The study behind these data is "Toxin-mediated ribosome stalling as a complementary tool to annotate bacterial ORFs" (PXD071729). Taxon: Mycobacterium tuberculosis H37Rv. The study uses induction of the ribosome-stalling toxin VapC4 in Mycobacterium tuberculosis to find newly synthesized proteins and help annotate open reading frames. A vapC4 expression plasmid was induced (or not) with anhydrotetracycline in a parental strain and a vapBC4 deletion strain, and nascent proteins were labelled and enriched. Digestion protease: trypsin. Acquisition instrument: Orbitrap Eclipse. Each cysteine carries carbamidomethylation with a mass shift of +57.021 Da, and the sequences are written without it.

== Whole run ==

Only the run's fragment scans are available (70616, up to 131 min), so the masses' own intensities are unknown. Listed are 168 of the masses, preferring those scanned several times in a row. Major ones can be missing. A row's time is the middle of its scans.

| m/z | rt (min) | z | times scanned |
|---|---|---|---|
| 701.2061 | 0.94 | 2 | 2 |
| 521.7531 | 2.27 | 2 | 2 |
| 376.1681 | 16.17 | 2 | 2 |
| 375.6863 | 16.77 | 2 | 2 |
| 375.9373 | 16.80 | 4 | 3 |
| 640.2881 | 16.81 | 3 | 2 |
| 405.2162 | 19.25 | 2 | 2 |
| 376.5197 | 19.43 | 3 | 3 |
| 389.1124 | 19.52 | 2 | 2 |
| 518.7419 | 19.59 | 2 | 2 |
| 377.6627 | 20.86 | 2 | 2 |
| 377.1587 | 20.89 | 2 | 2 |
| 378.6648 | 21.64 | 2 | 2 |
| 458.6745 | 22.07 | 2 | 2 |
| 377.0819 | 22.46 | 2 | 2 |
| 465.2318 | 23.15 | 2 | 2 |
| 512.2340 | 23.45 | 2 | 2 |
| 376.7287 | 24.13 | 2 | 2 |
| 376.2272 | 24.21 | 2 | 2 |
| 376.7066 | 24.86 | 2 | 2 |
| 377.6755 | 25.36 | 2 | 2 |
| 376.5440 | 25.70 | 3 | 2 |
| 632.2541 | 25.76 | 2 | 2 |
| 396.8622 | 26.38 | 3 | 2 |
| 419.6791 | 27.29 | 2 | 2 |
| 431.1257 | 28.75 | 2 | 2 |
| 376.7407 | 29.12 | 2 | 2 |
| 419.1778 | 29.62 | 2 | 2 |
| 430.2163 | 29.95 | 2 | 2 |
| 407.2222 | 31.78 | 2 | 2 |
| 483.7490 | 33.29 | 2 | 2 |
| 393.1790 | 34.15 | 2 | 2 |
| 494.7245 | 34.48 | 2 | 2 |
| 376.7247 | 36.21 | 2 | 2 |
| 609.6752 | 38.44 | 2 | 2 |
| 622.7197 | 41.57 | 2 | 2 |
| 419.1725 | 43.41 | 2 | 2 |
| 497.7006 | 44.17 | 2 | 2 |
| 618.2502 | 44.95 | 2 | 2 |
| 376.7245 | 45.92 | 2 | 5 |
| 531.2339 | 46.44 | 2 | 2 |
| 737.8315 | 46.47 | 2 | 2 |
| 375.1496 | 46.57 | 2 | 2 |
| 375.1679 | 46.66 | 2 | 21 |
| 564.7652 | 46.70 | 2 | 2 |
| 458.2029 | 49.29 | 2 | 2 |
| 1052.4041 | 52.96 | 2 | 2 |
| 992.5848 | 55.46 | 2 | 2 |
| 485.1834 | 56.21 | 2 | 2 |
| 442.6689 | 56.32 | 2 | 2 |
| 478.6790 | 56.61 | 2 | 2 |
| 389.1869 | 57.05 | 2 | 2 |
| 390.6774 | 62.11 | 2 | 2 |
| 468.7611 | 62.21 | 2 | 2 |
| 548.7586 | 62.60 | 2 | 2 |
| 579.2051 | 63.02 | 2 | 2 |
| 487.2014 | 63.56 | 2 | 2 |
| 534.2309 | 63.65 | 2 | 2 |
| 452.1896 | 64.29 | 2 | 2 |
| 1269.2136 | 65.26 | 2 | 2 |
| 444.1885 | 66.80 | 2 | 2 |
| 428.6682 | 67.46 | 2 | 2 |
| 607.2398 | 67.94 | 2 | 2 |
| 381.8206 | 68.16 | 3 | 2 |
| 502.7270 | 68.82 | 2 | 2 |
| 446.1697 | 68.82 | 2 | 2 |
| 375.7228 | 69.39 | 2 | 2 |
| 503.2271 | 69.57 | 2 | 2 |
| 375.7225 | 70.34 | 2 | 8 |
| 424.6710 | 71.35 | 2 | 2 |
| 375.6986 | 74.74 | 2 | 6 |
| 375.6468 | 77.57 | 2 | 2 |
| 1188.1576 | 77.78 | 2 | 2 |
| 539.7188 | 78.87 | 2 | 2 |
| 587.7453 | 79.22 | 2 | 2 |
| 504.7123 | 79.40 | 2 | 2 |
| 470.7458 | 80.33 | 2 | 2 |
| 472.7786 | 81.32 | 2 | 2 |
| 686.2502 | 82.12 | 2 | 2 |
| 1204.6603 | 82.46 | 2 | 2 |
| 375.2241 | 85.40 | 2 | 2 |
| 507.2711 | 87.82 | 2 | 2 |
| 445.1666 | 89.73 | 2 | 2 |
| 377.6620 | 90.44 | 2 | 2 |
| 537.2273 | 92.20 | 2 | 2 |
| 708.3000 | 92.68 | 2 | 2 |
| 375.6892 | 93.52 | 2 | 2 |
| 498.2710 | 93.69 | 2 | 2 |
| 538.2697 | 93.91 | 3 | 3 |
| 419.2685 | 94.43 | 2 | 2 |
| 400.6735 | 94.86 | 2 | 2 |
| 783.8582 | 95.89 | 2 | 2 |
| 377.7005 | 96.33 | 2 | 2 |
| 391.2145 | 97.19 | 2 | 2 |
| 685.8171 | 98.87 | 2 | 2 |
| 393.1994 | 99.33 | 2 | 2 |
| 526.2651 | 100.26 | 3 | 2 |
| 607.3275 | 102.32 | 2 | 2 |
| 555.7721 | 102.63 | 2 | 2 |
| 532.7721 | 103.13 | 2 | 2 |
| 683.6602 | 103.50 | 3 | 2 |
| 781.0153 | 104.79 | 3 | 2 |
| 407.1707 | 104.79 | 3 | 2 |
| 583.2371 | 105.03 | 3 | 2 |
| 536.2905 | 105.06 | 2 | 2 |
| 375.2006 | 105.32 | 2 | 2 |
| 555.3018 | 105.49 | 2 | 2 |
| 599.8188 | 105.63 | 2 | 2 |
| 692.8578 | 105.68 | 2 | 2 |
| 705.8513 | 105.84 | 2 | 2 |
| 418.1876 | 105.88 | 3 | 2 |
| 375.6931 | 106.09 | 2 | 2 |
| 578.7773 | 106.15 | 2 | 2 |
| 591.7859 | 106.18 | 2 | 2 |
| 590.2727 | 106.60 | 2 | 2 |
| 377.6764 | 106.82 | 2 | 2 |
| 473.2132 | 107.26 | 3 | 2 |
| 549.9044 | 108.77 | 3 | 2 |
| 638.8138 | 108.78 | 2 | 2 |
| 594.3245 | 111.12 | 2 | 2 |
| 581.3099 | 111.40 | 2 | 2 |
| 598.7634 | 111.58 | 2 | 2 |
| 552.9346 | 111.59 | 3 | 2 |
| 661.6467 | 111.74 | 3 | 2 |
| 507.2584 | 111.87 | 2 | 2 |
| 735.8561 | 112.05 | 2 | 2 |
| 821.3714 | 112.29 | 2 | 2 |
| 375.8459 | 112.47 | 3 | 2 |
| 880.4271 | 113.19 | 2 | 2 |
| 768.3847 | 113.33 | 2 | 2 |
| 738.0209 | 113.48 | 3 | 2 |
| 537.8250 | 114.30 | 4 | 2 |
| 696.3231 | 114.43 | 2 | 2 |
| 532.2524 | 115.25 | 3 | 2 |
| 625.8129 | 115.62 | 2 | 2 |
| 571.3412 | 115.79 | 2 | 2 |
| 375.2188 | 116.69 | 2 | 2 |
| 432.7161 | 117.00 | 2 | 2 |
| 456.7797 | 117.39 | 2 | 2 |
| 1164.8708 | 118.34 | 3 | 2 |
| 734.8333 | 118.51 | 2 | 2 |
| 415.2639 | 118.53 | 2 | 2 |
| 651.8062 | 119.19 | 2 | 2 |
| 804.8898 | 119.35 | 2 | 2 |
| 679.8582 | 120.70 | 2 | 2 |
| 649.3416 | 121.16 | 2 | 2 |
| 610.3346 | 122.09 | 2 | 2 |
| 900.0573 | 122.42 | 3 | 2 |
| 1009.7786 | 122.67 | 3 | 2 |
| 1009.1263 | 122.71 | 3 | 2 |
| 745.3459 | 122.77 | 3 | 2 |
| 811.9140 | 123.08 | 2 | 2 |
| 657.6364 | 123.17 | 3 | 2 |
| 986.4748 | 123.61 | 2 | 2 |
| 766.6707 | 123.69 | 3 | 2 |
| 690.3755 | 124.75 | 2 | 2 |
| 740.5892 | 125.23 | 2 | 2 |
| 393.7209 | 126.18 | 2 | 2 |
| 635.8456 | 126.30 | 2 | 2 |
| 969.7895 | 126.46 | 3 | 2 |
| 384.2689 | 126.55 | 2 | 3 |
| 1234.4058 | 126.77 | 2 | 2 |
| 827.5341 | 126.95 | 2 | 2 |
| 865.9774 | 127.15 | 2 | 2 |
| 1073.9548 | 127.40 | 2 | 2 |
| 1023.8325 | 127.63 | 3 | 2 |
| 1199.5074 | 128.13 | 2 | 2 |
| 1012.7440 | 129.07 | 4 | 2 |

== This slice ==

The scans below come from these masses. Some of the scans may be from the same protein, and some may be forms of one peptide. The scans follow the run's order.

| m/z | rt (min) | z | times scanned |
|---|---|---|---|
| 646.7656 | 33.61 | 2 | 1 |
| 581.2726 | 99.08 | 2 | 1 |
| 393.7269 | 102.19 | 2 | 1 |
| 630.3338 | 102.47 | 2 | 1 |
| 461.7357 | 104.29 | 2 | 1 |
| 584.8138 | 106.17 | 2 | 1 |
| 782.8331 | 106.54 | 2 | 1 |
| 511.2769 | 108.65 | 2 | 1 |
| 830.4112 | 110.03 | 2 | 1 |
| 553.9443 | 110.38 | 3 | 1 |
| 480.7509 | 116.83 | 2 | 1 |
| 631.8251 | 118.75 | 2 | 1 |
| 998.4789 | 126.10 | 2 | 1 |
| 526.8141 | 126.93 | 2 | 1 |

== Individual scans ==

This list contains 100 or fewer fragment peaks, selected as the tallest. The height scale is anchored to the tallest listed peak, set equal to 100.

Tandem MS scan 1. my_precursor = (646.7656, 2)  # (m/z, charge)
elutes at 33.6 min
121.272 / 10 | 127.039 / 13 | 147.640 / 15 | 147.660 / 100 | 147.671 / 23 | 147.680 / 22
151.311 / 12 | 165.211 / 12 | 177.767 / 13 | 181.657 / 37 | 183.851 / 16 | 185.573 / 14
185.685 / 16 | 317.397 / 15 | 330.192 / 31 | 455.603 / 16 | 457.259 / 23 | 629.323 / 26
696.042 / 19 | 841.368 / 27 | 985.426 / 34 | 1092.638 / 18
Shortlist: unassigned

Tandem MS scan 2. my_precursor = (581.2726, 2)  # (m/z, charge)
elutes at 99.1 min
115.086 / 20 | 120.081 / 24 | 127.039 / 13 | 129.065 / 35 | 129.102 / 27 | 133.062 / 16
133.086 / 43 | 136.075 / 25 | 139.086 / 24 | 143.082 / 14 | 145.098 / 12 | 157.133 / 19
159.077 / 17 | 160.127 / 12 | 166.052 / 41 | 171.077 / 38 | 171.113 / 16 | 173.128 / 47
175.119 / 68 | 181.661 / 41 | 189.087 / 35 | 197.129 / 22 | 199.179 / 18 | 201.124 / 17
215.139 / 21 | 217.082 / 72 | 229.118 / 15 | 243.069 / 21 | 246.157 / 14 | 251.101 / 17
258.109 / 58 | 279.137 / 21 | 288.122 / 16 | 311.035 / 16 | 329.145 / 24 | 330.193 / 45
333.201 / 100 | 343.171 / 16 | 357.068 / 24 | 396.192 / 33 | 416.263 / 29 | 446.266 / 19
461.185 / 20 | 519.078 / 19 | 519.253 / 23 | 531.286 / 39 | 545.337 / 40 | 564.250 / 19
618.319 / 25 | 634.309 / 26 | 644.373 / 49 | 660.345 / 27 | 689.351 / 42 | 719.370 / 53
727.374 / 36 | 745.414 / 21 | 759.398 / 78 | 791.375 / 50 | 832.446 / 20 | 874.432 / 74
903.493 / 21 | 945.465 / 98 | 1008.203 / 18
Shortlist:
1. TDADDLDLQR - 99%
Protein: SecB-like chaperone Rv1957 (secBL, P95257)
Peak identities: 175.12 (y1), 189.09 (a2), 217.08 (b2), 288.12 (b3), 416.26 (y3), 531.29 (y4), 644.37 (y5), 759.40 (y6), 874.43 (y7), 945.47 (y8)

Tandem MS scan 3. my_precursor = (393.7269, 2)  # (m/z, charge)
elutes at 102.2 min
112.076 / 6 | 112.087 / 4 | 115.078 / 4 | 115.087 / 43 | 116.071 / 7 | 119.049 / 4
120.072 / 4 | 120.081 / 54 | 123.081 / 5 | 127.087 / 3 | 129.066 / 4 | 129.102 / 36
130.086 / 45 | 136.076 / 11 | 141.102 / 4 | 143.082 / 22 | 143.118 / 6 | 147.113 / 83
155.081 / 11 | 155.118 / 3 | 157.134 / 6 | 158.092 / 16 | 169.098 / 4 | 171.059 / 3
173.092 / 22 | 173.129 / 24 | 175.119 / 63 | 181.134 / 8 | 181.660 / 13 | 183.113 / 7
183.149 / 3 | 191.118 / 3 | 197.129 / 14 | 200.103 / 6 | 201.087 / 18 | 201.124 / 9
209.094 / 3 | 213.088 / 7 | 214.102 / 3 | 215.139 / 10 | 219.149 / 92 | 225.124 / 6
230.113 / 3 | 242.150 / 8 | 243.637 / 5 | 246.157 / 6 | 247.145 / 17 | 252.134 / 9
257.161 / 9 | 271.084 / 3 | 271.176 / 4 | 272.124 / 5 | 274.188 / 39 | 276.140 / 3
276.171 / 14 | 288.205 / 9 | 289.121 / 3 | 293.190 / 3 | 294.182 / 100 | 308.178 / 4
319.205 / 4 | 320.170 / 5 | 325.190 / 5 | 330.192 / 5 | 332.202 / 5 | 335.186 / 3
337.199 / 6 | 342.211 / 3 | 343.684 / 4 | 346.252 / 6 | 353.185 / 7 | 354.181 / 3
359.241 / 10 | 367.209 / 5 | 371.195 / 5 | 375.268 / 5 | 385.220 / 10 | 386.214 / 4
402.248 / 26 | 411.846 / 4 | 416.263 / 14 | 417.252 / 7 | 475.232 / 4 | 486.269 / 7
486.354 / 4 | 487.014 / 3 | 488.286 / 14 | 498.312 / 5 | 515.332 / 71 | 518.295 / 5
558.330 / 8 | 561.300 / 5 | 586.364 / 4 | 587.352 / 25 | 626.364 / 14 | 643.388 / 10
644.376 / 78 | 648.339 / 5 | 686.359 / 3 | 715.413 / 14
Shortlist:
1. AAELQVR - 99%
Protein: Uncharacterized protein Rv2212 (Rv2212, P9WMU7)
Peak identities: 112.09 (Imm-R-NH3), 115.09 (a2), 143.08 (b2), 158.09 (y1-NH3), 175.12 (y1), 257.16 (y2-NH3), 272.12 (b3), 274.19 (y2), 353.19 (ELQ-H2O internal), 371.20 (ELQ internal), 385.22 (prec-NH3^2+), 402.25 (y3), 515.33 (y4), 626.36 (y5-H2O), 644.38 (y5), 715.41 (y6)
Likely co-fragmented peptide: AAGAVGAIR (2+), giving 200.10 (b3), 288.21 (y2), 359.24 (y3), 416.26 (y4), 643.39 (y7)

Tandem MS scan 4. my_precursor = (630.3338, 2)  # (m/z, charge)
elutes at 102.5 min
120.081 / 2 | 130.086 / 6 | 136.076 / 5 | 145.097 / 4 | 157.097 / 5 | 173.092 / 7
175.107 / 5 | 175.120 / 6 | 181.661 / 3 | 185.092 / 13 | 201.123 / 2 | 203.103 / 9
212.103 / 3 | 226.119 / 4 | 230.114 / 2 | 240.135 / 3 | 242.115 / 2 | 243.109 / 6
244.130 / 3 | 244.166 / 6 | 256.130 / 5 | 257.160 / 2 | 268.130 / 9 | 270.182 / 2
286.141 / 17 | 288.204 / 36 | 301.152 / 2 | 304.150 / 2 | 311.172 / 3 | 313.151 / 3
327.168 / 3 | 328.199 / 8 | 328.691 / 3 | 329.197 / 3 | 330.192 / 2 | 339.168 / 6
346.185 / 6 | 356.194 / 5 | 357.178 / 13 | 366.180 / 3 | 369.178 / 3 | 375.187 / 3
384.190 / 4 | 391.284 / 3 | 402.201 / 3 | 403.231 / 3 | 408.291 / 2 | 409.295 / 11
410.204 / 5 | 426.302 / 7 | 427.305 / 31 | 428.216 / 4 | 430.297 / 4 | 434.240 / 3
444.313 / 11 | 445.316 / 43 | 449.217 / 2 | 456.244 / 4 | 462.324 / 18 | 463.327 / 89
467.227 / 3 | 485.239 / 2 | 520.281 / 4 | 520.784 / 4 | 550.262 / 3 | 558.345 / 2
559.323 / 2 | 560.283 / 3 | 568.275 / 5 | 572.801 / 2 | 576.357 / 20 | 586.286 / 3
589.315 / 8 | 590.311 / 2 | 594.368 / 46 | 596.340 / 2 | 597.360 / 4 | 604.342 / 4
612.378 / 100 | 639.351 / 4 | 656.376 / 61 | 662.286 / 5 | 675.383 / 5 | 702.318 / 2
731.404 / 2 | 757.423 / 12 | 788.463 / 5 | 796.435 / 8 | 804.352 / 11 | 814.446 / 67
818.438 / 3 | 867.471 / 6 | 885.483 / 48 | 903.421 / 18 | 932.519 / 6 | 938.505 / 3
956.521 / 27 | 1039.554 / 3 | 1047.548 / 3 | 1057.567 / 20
Shortlist:
1. TTTAAGTPGVDLR - 99%
Protein: Purine nucleoside phosphorylase Rv2149c (Rv2149c, P9WKD5)
Peak identities: 175.11 (a2), 175.12 (y1), 185.09 (b2-H2O), 203.10 (b2), 226.12 (TAA-H2O internal), 230.11 (AGT internal), 244.13 (TAA internal), 256.13 (GTP internal), 286.14 (b3-H2O), 288.20 (y2), 301.15 (TAAG internal), 304.15 (b3), 313.15 (GTPG internal), 327.17 (AGTP internal), 328.69 (y6^2+), 357.18 (b4-H2O), 369.18 (PGVD internal), 375.19 (b4), 403.23 (y3), 428.22 (b5-H2O), 434.24 (y9-H2O^2+), 485.24 (b6-H2O), 520.28 (y11-H2O^2+), 520.78 (y11-H2O^2+ 13C), 559.32 (y5), 586.29 (b7-H2O), 639.35 (y6-NH3), 656.38 (y6), 757.42 (y7), 796.44 (y8-H2O), 814.45 (y8), 867.47 (y9-H2O), 885.48 (y9), 938.51 (y10-H2O), 956.52 (y10), 1039.55 (y11-H2O), 1057.57 (y11)
Likely co-fragmented peptide: NPDGSIATQSLR (2+), giving 212.10 (b2), 604.34 (y5), 675.38 (y6), 788.46 (y7), 932.52 (y9), 1047.55 (y10)

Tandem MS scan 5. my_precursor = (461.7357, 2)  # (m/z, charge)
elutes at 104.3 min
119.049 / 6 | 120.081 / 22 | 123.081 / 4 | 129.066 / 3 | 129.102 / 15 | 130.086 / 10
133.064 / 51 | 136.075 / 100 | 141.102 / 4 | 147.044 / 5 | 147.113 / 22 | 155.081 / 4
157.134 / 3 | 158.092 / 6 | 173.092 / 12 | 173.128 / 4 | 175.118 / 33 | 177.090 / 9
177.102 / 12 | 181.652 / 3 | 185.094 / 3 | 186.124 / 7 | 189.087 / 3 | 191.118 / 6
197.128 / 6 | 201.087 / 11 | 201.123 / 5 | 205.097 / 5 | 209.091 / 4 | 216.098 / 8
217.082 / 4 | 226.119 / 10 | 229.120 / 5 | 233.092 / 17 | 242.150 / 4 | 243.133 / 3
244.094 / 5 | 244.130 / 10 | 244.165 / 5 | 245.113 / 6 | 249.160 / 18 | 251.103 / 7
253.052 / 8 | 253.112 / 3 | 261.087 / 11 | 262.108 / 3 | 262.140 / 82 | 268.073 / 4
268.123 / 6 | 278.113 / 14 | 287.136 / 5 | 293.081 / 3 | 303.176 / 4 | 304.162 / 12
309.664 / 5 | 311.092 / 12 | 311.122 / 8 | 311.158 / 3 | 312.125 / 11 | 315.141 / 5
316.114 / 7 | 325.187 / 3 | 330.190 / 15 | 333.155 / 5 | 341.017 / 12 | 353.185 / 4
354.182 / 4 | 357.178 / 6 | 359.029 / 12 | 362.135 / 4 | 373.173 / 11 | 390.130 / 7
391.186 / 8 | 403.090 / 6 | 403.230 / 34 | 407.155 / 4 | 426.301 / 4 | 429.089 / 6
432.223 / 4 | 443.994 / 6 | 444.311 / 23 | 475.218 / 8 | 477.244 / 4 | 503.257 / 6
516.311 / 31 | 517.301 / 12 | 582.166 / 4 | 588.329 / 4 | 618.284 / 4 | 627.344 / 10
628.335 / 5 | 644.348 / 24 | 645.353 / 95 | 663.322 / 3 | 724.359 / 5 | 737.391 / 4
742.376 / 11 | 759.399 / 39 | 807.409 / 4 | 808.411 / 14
Shortlist:
1. YNELVER - 99%
Protein: Heparin-binding hemagglutinin (hbhA, P9WIP9)
Peak identities: 136.08 (Imm-Y), 158.09 (y1-NH3), 175.12 (y1), 261.09 (b2-NH3), 278.11 (b2), 287.14 (y2-NH3), 304.16 (y2), 357.18 (NEL internal), 390.13 (b3-NH3), 403.23 (y3), 407.16 (b3), 516.31 (y4), 627.34 (y5-H2O), 628.34 (y5-NH3), 645.35 (y5), 742.38 (y6-NH3), 759.40 (y6)

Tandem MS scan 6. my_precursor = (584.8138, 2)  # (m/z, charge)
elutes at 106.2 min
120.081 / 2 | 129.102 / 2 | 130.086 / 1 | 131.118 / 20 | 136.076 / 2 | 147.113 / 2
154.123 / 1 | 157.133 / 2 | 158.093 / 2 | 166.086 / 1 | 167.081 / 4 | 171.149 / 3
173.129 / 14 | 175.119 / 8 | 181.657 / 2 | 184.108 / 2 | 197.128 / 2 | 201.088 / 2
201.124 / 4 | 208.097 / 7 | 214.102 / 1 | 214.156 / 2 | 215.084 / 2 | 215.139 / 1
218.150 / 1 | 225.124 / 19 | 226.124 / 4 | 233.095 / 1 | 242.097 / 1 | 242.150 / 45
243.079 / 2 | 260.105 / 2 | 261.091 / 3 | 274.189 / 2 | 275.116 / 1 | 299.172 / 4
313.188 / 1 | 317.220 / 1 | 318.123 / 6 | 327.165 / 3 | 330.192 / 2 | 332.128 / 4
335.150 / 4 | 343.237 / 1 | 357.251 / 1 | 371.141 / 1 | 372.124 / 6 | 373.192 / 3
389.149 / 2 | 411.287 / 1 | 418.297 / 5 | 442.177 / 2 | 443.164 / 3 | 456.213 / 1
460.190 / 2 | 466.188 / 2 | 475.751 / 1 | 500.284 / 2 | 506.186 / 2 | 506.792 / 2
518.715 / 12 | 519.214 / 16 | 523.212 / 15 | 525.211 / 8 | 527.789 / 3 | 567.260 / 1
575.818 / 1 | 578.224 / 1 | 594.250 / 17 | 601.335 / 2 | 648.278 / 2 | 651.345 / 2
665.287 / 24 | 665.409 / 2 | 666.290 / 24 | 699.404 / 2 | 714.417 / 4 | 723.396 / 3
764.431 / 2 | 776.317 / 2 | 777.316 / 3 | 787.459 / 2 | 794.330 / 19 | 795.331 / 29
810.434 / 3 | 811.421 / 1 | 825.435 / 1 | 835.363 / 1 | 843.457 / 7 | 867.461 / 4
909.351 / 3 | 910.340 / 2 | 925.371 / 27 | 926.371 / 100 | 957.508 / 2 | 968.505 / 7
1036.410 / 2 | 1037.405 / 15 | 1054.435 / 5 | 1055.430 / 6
Shortlist:
1. SLTGSATYAVAK - 90%
Protein: Large ribosomal subunit protein uL10 (rplJ, P9WHE7)
Peak identities: 129.10 (y1-H2O), 130.09 (y1-NH3), 136.08 (Imm-Y), 147.11 (y1), 173.13 (a2), 201.12 (b2), 218.15 (y2), 317.22 (y3), 475.75 (y10-H2O^2+), 723.40 (y7), 810.43 (y8), 867.46 (y9), 968.51 (y10)
Likely co-fragmented peptide: IQMEAAGMCR (2+), giving 175.12 (y1), 242.15 (b2), 335.15 (y2), 373.19 (b3), 466.19 (y3), 523.21 (y4), 594.25 (y5), 665.29 (y6), 794.33 (y7), 925.37 (y8)

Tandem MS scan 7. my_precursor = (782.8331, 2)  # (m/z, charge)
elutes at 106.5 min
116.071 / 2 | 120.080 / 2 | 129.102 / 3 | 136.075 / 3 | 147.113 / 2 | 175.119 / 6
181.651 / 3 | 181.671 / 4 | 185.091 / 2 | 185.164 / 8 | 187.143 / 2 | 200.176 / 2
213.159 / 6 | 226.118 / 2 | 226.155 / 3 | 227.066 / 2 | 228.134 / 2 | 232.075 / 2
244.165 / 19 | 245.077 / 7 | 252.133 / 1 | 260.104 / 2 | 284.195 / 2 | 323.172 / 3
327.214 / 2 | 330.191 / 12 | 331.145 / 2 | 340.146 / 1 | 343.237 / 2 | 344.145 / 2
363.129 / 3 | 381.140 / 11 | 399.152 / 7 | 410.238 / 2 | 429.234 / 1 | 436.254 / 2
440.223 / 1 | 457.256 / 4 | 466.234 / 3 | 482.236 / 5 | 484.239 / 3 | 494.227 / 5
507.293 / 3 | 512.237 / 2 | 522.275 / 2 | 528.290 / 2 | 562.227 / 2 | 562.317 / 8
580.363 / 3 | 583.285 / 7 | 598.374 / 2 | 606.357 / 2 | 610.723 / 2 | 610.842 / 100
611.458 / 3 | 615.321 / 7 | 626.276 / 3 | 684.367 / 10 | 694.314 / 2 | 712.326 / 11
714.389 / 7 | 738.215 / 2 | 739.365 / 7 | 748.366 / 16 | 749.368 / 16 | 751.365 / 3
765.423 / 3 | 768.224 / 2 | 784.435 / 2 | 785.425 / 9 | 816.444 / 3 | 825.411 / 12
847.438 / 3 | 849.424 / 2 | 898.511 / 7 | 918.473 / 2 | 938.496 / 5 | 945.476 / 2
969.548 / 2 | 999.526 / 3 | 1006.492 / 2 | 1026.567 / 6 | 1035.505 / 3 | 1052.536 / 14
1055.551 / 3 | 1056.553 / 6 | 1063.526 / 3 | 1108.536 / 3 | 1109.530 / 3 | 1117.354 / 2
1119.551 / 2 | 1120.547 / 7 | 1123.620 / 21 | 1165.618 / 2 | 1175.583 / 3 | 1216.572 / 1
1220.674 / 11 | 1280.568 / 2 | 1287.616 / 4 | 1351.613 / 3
Shortlist: not identified
Some peaks fit a peptide that may have been co-isolated: EDVPPGALAVSAGPQR (2+), giving 175.12 (y1), 245.08 (b2), 344.15 (b3), 528.29 (y5), 615.32 (y6), 714.39 (y7), 785.43 (y8), 898.51 (y9), 969.55 (y10), 1026.57 (y11), 1123.62 (y12), 1220.67 (y13)

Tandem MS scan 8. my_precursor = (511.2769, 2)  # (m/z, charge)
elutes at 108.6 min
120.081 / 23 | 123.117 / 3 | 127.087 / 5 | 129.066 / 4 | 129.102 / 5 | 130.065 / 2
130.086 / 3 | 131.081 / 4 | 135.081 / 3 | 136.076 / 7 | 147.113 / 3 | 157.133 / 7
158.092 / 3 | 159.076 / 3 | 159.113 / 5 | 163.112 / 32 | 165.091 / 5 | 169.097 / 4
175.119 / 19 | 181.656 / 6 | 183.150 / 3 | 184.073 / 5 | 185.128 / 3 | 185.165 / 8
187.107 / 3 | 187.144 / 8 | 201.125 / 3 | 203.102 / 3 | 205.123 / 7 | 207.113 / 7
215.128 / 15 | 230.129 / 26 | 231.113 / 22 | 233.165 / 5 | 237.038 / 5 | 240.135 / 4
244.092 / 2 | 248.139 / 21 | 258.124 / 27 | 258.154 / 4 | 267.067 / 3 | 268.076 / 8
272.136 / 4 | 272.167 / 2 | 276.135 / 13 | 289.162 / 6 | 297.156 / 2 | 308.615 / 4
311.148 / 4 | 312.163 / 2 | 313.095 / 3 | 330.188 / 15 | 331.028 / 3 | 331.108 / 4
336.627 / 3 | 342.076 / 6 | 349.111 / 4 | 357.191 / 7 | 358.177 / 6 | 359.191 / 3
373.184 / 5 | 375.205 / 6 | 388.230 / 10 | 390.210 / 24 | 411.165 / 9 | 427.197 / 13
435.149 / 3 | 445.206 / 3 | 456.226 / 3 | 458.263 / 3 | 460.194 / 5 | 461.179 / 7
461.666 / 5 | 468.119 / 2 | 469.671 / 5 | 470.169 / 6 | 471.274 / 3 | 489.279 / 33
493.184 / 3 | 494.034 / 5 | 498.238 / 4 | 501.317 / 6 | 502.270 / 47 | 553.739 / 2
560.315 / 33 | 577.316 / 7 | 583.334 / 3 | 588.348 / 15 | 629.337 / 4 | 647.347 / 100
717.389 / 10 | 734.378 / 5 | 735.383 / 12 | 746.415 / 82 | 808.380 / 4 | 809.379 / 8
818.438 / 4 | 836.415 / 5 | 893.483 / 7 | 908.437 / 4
Shortlist:
1. QFVSAVTNR - 99%
Protein: Conserved protein (Rv3850, P96227)
Peak identities: 120.08 (Imm-F), 131.08 (SA-CO internal), 158.09 (y1-NH3), 159.08 (SA internal), 159.11 (VS-CO internal), 169.10 (VS-H2O internal), 175.12 (y1), 187.11 (VS internal), 201.13 (VT internal), 248.14 (a2), 258.12 (b2-H2O), 272.14 (y2-NH3), 276.14 (b2), 289.16 (y2), 357.19 (b3-H2O), 358.18 (b3-NH3), 359.19 (SAVT internal), 373.18 (y3-NH3), 375.21 (b3), 390.21 (y3), 445.21 (b4-NH3), 489.28 (y4), 502.27 (prec-H2O^2+), 560.32 (y5), 629.34 (y6-H2O), 647.35 (y6), 746.42 (y7), 893.48 (y8)

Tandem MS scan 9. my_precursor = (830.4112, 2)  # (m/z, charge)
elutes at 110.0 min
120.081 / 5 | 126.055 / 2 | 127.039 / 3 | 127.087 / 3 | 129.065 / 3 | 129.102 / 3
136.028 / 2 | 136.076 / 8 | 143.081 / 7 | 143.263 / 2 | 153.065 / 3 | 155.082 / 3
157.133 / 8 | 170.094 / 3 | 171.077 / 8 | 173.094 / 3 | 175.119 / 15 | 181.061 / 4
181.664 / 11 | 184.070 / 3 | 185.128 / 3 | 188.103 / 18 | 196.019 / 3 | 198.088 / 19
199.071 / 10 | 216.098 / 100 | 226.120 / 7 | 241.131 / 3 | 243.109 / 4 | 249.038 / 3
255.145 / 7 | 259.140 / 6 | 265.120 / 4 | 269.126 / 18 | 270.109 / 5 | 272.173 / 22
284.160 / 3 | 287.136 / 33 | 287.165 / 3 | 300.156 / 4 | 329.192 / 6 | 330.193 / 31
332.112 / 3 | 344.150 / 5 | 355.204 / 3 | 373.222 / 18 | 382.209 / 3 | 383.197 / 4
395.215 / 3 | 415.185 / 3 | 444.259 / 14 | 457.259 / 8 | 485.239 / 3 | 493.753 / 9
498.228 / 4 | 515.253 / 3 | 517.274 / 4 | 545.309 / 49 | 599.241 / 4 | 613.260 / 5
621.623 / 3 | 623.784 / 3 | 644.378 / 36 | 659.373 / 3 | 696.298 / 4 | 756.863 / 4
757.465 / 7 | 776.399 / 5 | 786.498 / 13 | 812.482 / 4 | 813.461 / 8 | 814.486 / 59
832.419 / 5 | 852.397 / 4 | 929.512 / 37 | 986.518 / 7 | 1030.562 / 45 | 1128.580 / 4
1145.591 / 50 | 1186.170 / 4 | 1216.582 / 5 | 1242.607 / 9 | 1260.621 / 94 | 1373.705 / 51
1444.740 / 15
Shortlist:
1. NTALDDTDGLVTATPR - 99%
Protein: Purine nucleoside phosphorylase Rv2149c (Rv2149c, P9WKD5)
Peak identities: 155.08 (TA-H2O internal), 157.13 (AL-CO internal), 173.09 (TA internal), 175.12 (y1), 185.13 (AL internal), 188.10 (a2), 198.09 (b2-H2O), 199.07 (b2-NH3), 216.10 (b2), 255.15 (y2-NH3), 259.14 (a3), 269.13 (b3-H2O), 270.11 (b3-NH3), 272.17 (y2), 287.14 (b3), 300.16 (ALD internal), 332.11 (DDT internal), 344.15 (LDD internal), 373.22 (y3), 382.21 (b4-H2O), 383.20 (b4-NH3), 415.19 (ALDD internal), 444.26 (y4), 498.23 (b5-NH3), 515.25 (b5), 545.31 (y5), 613.26 (b6-NH3), 644.38 (y6), 757.47 (y7), 814.49 (y8), 929.51 (y9), 1030.56 (y10), 1145.59 (y11), 1216.58 (b12), 1242.61 (y12-H2O), 1260.62 (y12), 1373.71 (y13), 1444.74 (y14)

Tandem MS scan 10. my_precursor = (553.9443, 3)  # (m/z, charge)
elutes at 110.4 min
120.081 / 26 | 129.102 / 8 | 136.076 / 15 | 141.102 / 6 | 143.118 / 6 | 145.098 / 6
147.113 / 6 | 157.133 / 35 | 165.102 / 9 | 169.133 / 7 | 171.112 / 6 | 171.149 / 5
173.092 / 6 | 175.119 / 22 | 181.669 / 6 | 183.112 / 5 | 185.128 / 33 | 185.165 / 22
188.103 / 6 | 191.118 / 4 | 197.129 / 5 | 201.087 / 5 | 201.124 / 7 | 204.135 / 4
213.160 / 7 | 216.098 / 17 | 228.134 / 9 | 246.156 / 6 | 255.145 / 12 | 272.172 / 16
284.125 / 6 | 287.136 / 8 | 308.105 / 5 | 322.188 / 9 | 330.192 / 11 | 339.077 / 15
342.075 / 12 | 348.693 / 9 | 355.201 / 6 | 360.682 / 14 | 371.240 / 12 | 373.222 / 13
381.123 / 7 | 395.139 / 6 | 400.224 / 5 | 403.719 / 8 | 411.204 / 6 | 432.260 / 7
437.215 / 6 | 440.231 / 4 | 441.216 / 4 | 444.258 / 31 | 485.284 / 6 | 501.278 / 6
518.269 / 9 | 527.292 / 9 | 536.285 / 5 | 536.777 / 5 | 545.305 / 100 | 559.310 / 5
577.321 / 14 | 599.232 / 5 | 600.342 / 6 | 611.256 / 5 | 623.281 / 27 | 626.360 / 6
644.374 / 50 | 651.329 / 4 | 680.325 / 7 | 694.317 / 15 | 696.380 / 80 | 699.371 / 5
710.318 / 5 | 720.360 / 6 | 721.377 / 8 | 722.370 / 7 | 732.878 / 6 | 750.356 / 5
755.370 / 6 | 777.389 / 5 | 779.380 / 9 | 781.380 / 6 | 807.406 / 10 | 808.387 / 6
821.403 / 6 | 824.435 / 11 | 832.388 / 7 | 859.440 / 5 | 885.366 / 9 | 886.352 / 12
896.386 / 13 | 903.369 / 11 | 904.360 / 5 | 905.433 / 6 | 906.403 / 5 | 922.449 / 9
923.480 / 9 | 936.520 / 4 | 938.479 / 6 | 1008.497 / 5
The same neutral mass as scan 9, at another charge and at about the same time. Recurring here: scan 9's b2, b3, y1, y2, y3, y4, y5 and y6.
Shortlist:
1. NTALDDTDGLVTATPR - 99%
Protein: Purine nucleoside phosphorylase Rv2149c (Rv2149c, P9WKD5)
Peak identities: 175.12 (y1), 188.10 (a2), 216.10 (b2), 255.15 (y2-NH3), 272.17 (y2), 287.14 (b3), 373.22 (y3), 400.22 (b4), 444.26 (y4), 527.29 (y5-H2O), 545.31 (y5), 626.36 (y6-H2O), 644.37 (y6), 885.37 (b9-H2O), 886.35 (b9-NH3), 903.37 (b9)

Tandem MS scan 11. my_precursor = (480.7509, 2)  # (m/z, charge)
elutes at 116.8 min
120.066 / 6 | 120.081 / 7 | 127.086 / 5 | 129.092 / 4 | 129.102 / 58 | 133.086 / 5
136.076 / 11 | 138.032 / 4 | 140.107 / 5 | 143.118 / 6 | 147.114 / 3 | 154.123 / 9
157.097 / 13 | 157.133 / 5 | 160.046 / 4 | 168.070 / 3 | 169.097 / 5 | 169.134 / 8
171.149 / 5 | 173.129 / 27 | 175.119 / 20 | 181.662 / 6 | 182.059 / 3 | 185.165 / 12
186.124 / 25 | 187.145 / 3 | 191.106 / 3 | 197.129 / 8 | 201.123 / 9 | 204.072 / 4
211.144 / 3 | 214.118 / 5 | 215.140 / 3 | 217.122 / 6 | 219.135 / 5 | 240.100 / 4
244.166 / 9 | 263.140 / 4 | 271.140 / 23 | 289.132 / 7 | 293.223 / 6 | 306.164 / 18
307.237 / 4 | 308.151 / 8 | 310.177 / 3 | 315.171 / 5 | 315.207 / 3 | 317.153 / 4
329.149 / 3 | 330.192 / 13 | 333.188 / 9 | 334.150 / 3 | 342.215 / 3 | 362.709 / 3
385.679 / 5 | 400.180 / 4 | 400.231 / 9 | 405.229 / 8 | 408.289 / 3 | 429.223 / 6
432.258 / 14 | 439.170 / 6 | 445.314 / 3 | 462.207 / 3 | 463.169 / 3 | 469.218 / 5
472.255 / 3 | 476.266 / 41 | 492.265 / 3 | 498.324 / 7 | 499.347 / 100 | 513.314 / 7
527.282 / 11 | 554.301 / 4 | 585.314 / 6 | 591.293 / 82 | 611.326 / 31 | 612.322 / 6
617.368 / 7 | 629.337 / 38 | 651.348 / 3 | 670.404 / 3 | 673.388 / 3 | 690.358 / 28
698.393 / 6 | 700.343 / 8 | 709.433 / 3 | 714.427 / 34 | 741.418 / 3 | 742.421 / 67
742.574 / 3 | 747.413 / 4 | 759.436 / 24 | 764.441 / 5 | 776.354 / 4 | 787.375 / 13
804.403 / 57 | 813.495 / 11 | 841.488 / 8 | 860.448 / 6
Shortlist:
1. GVNVDAVMR - 99%
Protein: Possible segregation and condensation protein ScpB (scpB, I6XCB2)
Peak identities: 129.10 (a2), 157.10 (b2), 175.12 (y1), 271.14 (b3), 289.13 (y2-NH3), 306.16 (y2), 400.18 (NVDA internal), 405.23 (y3), 476.27 (y4), 591.29 (y5), 690.36 (y6), 787.38 (y7-NH3), 804.40 (y7)

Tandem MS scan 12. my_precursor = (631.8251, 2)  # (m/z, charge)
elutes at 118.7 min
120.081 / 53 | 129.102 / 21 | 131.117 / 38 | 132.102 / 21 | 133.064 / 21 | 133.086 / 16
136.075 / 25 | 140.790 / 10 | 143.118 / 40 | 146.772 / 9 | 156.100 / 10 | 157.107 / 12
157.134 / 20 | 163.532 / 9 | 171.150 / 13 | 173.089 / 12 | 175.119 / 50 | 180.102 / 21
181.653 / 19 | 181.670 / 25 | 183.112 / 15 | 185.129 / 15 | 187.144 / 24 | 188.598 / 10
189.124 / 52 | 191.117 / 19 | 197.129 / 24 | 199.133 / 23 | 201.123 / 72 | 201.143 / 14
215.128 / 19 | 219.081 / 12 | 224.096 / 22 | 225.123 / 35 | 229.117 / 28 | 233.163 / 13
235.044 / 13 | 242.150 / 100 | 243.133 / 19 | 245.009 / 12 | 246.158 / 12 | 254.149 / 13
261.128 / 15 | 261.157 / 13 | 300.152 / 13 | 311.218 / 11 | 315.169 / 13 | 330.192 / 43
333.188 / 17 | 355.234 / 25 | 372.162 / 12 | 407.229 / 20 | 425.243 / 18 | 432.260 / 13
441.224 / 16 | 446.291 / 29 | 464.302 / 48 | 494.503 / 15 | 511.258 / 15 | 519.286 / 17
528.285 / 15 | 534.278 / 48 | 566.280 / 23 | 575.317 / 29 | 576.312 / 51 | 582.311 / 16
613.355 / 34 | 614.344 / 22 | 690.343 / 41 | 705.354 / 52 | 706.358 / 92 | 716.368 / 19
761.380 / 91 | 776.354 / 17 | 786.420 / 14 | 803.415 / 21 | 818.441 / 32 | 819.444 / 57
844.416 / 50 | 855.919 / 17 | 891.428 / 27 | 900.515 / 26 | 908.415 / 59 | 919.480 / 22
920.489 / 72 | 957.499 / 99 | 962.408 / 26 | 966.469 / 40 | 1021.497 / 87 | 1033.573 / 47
Shortlist:
1. LQLM[+15.9949]ADELTGR - 99%
Protein: Possible segregation and condensation protein ScpB (scpB, I6XCB2)
Peak identities: 157.11 (y1-H2O), 175.12 (y1), 225.12 (b2-NH3), 242.15 (b2), 333.19 (y3), 355.23 (b3), 511.26 (y9^2+), 566.28 (y10-H2O^2+), 575.32 (y5), 690.34 (y6), 761.38 (y7), 844.42 (y8-CH4SO), 908.42 (y8), 957.50 (y9-CH4SO), 1021.50 (y9)
Likely co-fragmented peptide: EVLTIEGSVSAR (2+), giving 229.12 (b2), 246.16 (y2), 519.29 (y5), 576.31 (y6), 705.35 (y7), 818.44 (y8), 919.48 (y9)

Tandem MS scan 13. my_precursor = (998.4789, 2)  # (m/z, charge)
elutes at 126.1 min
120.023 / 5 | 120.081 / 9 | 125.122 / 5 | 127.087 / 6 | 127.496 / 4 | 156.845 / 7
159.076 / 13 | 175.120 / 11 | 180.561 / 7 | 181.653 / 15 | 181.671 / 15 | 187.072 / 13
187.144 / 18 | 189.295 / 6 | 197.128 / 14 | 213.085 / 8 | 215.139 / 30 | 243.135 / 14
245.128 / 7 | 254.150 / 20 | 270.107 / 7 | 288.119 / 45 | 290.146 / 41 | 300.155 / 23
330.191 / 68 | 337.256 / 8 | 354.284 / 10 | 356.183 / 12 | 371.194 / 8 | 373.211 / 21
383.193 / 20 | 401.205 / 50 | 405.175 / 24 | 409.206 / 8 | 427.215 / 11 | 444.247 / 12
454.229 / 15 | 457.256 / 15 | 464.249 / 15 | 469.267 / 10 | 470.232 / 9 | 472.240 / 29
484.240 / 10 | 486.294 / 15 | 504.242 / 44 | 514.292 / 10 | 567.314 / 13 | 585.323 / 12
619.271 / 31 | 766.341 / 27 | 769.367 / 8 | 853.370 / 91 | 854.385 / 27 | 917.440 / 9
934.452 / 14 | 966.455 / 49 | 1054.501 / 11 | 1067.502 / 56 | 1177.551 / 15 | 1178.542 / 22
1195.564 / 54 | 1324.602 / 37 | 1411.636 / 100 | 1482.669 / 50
Shortlist:
1. LTGELASEQTLSFDVDRD - 99%
Protein: Possible segregation and condensation protein ScpB (scpB, I6XCB2)
Peak identities: 120.08 (Imm-F), 159.08 (TG internal), 187.07 (GE internal), 187.14 (a2), 197.13 (b2-H2O), 215.14 (b2), 243.14 (EL internal), 254.15 (b3-H2O), 270.11 (TGE-H2O internal), 288.12 (TGE internal), 290.15 (y2), 300.16 (GEL internal), 371.19 (GELA internal), 373.21 (a4), 383.19 (b4-H2O), 401.21 (b4), 405.18 (y3), 472.24 (EQTL internal), 486.29 (a5), 504.24 (y4), 514.29 (b5), 567.31 (b6-H2O), 585.32 (b6), 619.27 (y5), 766.34 (y6), 853.37 (y7), 854.39 (y15-NH3^2+), 966.46 (y8), 1067.50 (y9), 1177.55 (y10-H2O), 1178.54 (y10-NH3), 1195.56 (y10), 1324.60 (y11), 1411.64 (y12), 1482.67 (y13)

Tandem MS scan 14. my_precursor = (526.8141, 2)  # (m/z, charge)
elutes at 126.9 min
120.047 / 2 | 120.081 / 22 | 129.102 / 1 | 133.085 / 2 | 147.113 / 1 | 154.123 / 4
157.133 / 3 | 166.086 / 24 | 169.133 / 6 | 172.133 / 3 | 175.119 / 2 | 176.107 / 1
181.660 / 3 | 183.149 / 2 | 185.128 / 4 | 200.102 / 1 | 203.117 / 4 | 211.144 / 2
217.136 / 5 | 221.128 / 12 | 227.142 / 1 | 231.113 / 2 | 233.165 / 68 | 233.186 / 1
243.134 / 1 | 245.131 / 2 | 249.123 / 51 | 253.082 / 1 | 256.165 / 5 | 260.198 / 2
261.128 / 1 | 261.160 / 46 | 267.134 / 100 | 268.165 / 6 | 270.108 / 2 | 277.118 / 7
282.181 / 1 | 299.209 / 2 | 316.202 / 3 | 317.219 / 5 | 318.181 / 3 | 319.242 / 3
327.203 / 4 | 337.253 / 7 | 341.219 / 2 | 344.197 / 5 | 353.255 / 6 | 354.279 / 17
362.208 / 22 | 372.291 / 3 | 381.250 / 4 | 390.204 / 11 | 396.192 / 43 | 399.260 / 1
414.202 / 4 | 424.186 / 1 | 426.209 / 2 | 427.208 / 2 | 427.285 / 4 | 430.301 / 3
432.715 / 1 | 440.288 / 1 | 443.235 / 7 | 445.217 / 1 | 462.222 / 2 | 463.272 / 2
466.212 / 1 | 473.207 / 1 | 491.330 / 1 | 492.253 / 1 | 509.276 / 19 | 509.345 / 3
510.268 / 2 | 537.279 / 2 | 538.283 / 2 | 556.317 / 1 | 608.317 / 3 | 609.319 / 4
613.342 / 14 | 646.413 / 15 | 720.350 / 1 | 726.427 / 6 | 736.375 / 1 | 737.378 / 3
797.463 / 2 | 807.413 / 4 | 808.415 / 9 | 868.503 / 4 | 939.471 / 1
Shortlist:
1. LAAAIGLPGNR - 90%
Protein: Purine nucleoside phosphorylase Rv2149c (Rv2149c, P9WKD5)
Peak identities: 157.13 (a2), 175.12 (y1), 185.13 (b2), 256.17 (b3), 299.21 (a4), 327.20 (b4), 426.21 (y4-NH3), 440.29 (b5), 443.24 (y4), 556.32 (y5), 613.34 (y6), 726.43 (y7), 797.46 (y8), 868.50 (y9)
Likely co-fragmented peptide: LMAQAFGASR (2+), giving 245.13 (b2), 537.28 (y5), 608.32 (y6), 736.38 (y7), 807.41 (y8)

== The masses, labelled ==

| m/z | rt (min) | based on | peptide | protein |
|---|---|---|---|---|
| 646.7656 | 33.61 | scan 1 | unknown | - |
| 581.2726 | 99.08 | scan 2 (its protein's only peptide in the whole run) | TDADDLDLQR | secBL (rests on one peptide) |
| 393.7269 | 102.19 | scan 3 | AAELQVR | Rv2212 |
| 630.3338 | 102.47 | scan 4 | TTTAAGTPGVDLR | Rv2149c |
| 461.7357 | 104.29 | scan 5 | YNELVER | hbhA |
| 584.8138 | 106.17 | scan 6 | SLTGSATYAVAK | rplJ |
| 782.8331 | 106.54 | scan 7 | unknown | - |
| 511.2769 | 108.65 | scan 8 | QFVSAVTNR | Conserved protein (P96227) |
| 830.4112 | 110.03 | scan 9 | NTALDDTDGLVTATPR | Rv2149c |
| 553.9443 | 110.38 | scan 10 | NTALDDTDGLVTATPR | Rv2149c |
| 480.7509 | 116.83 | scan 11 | GVNVDAVMR | scpB |
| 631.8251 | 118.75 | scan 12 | LQLM[+15.9949]ADELTGR | scpB |
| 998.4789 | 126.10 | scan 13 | LTGELASEQTLSFDVDRD | scpB |
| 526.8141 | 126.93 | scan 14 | LAAAIGLPGNR | Rv2149c |

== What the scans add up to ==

- Scans 4, 9, 10 and 14: 3 peptides of Purine nucleoside phosphorylase Rv2149c (Rv2149c, P9WKD5). These scans cover residues 59-69, 89-104 and 191-203 of its 250 residues.
- Scans 11, 12 and 13: 3 peptides of Possible segregation and condensation protein ScpB (scpB, I6XCB2). These scans cover residues 63-73, 137-145 and 214-231 of its 231 residues.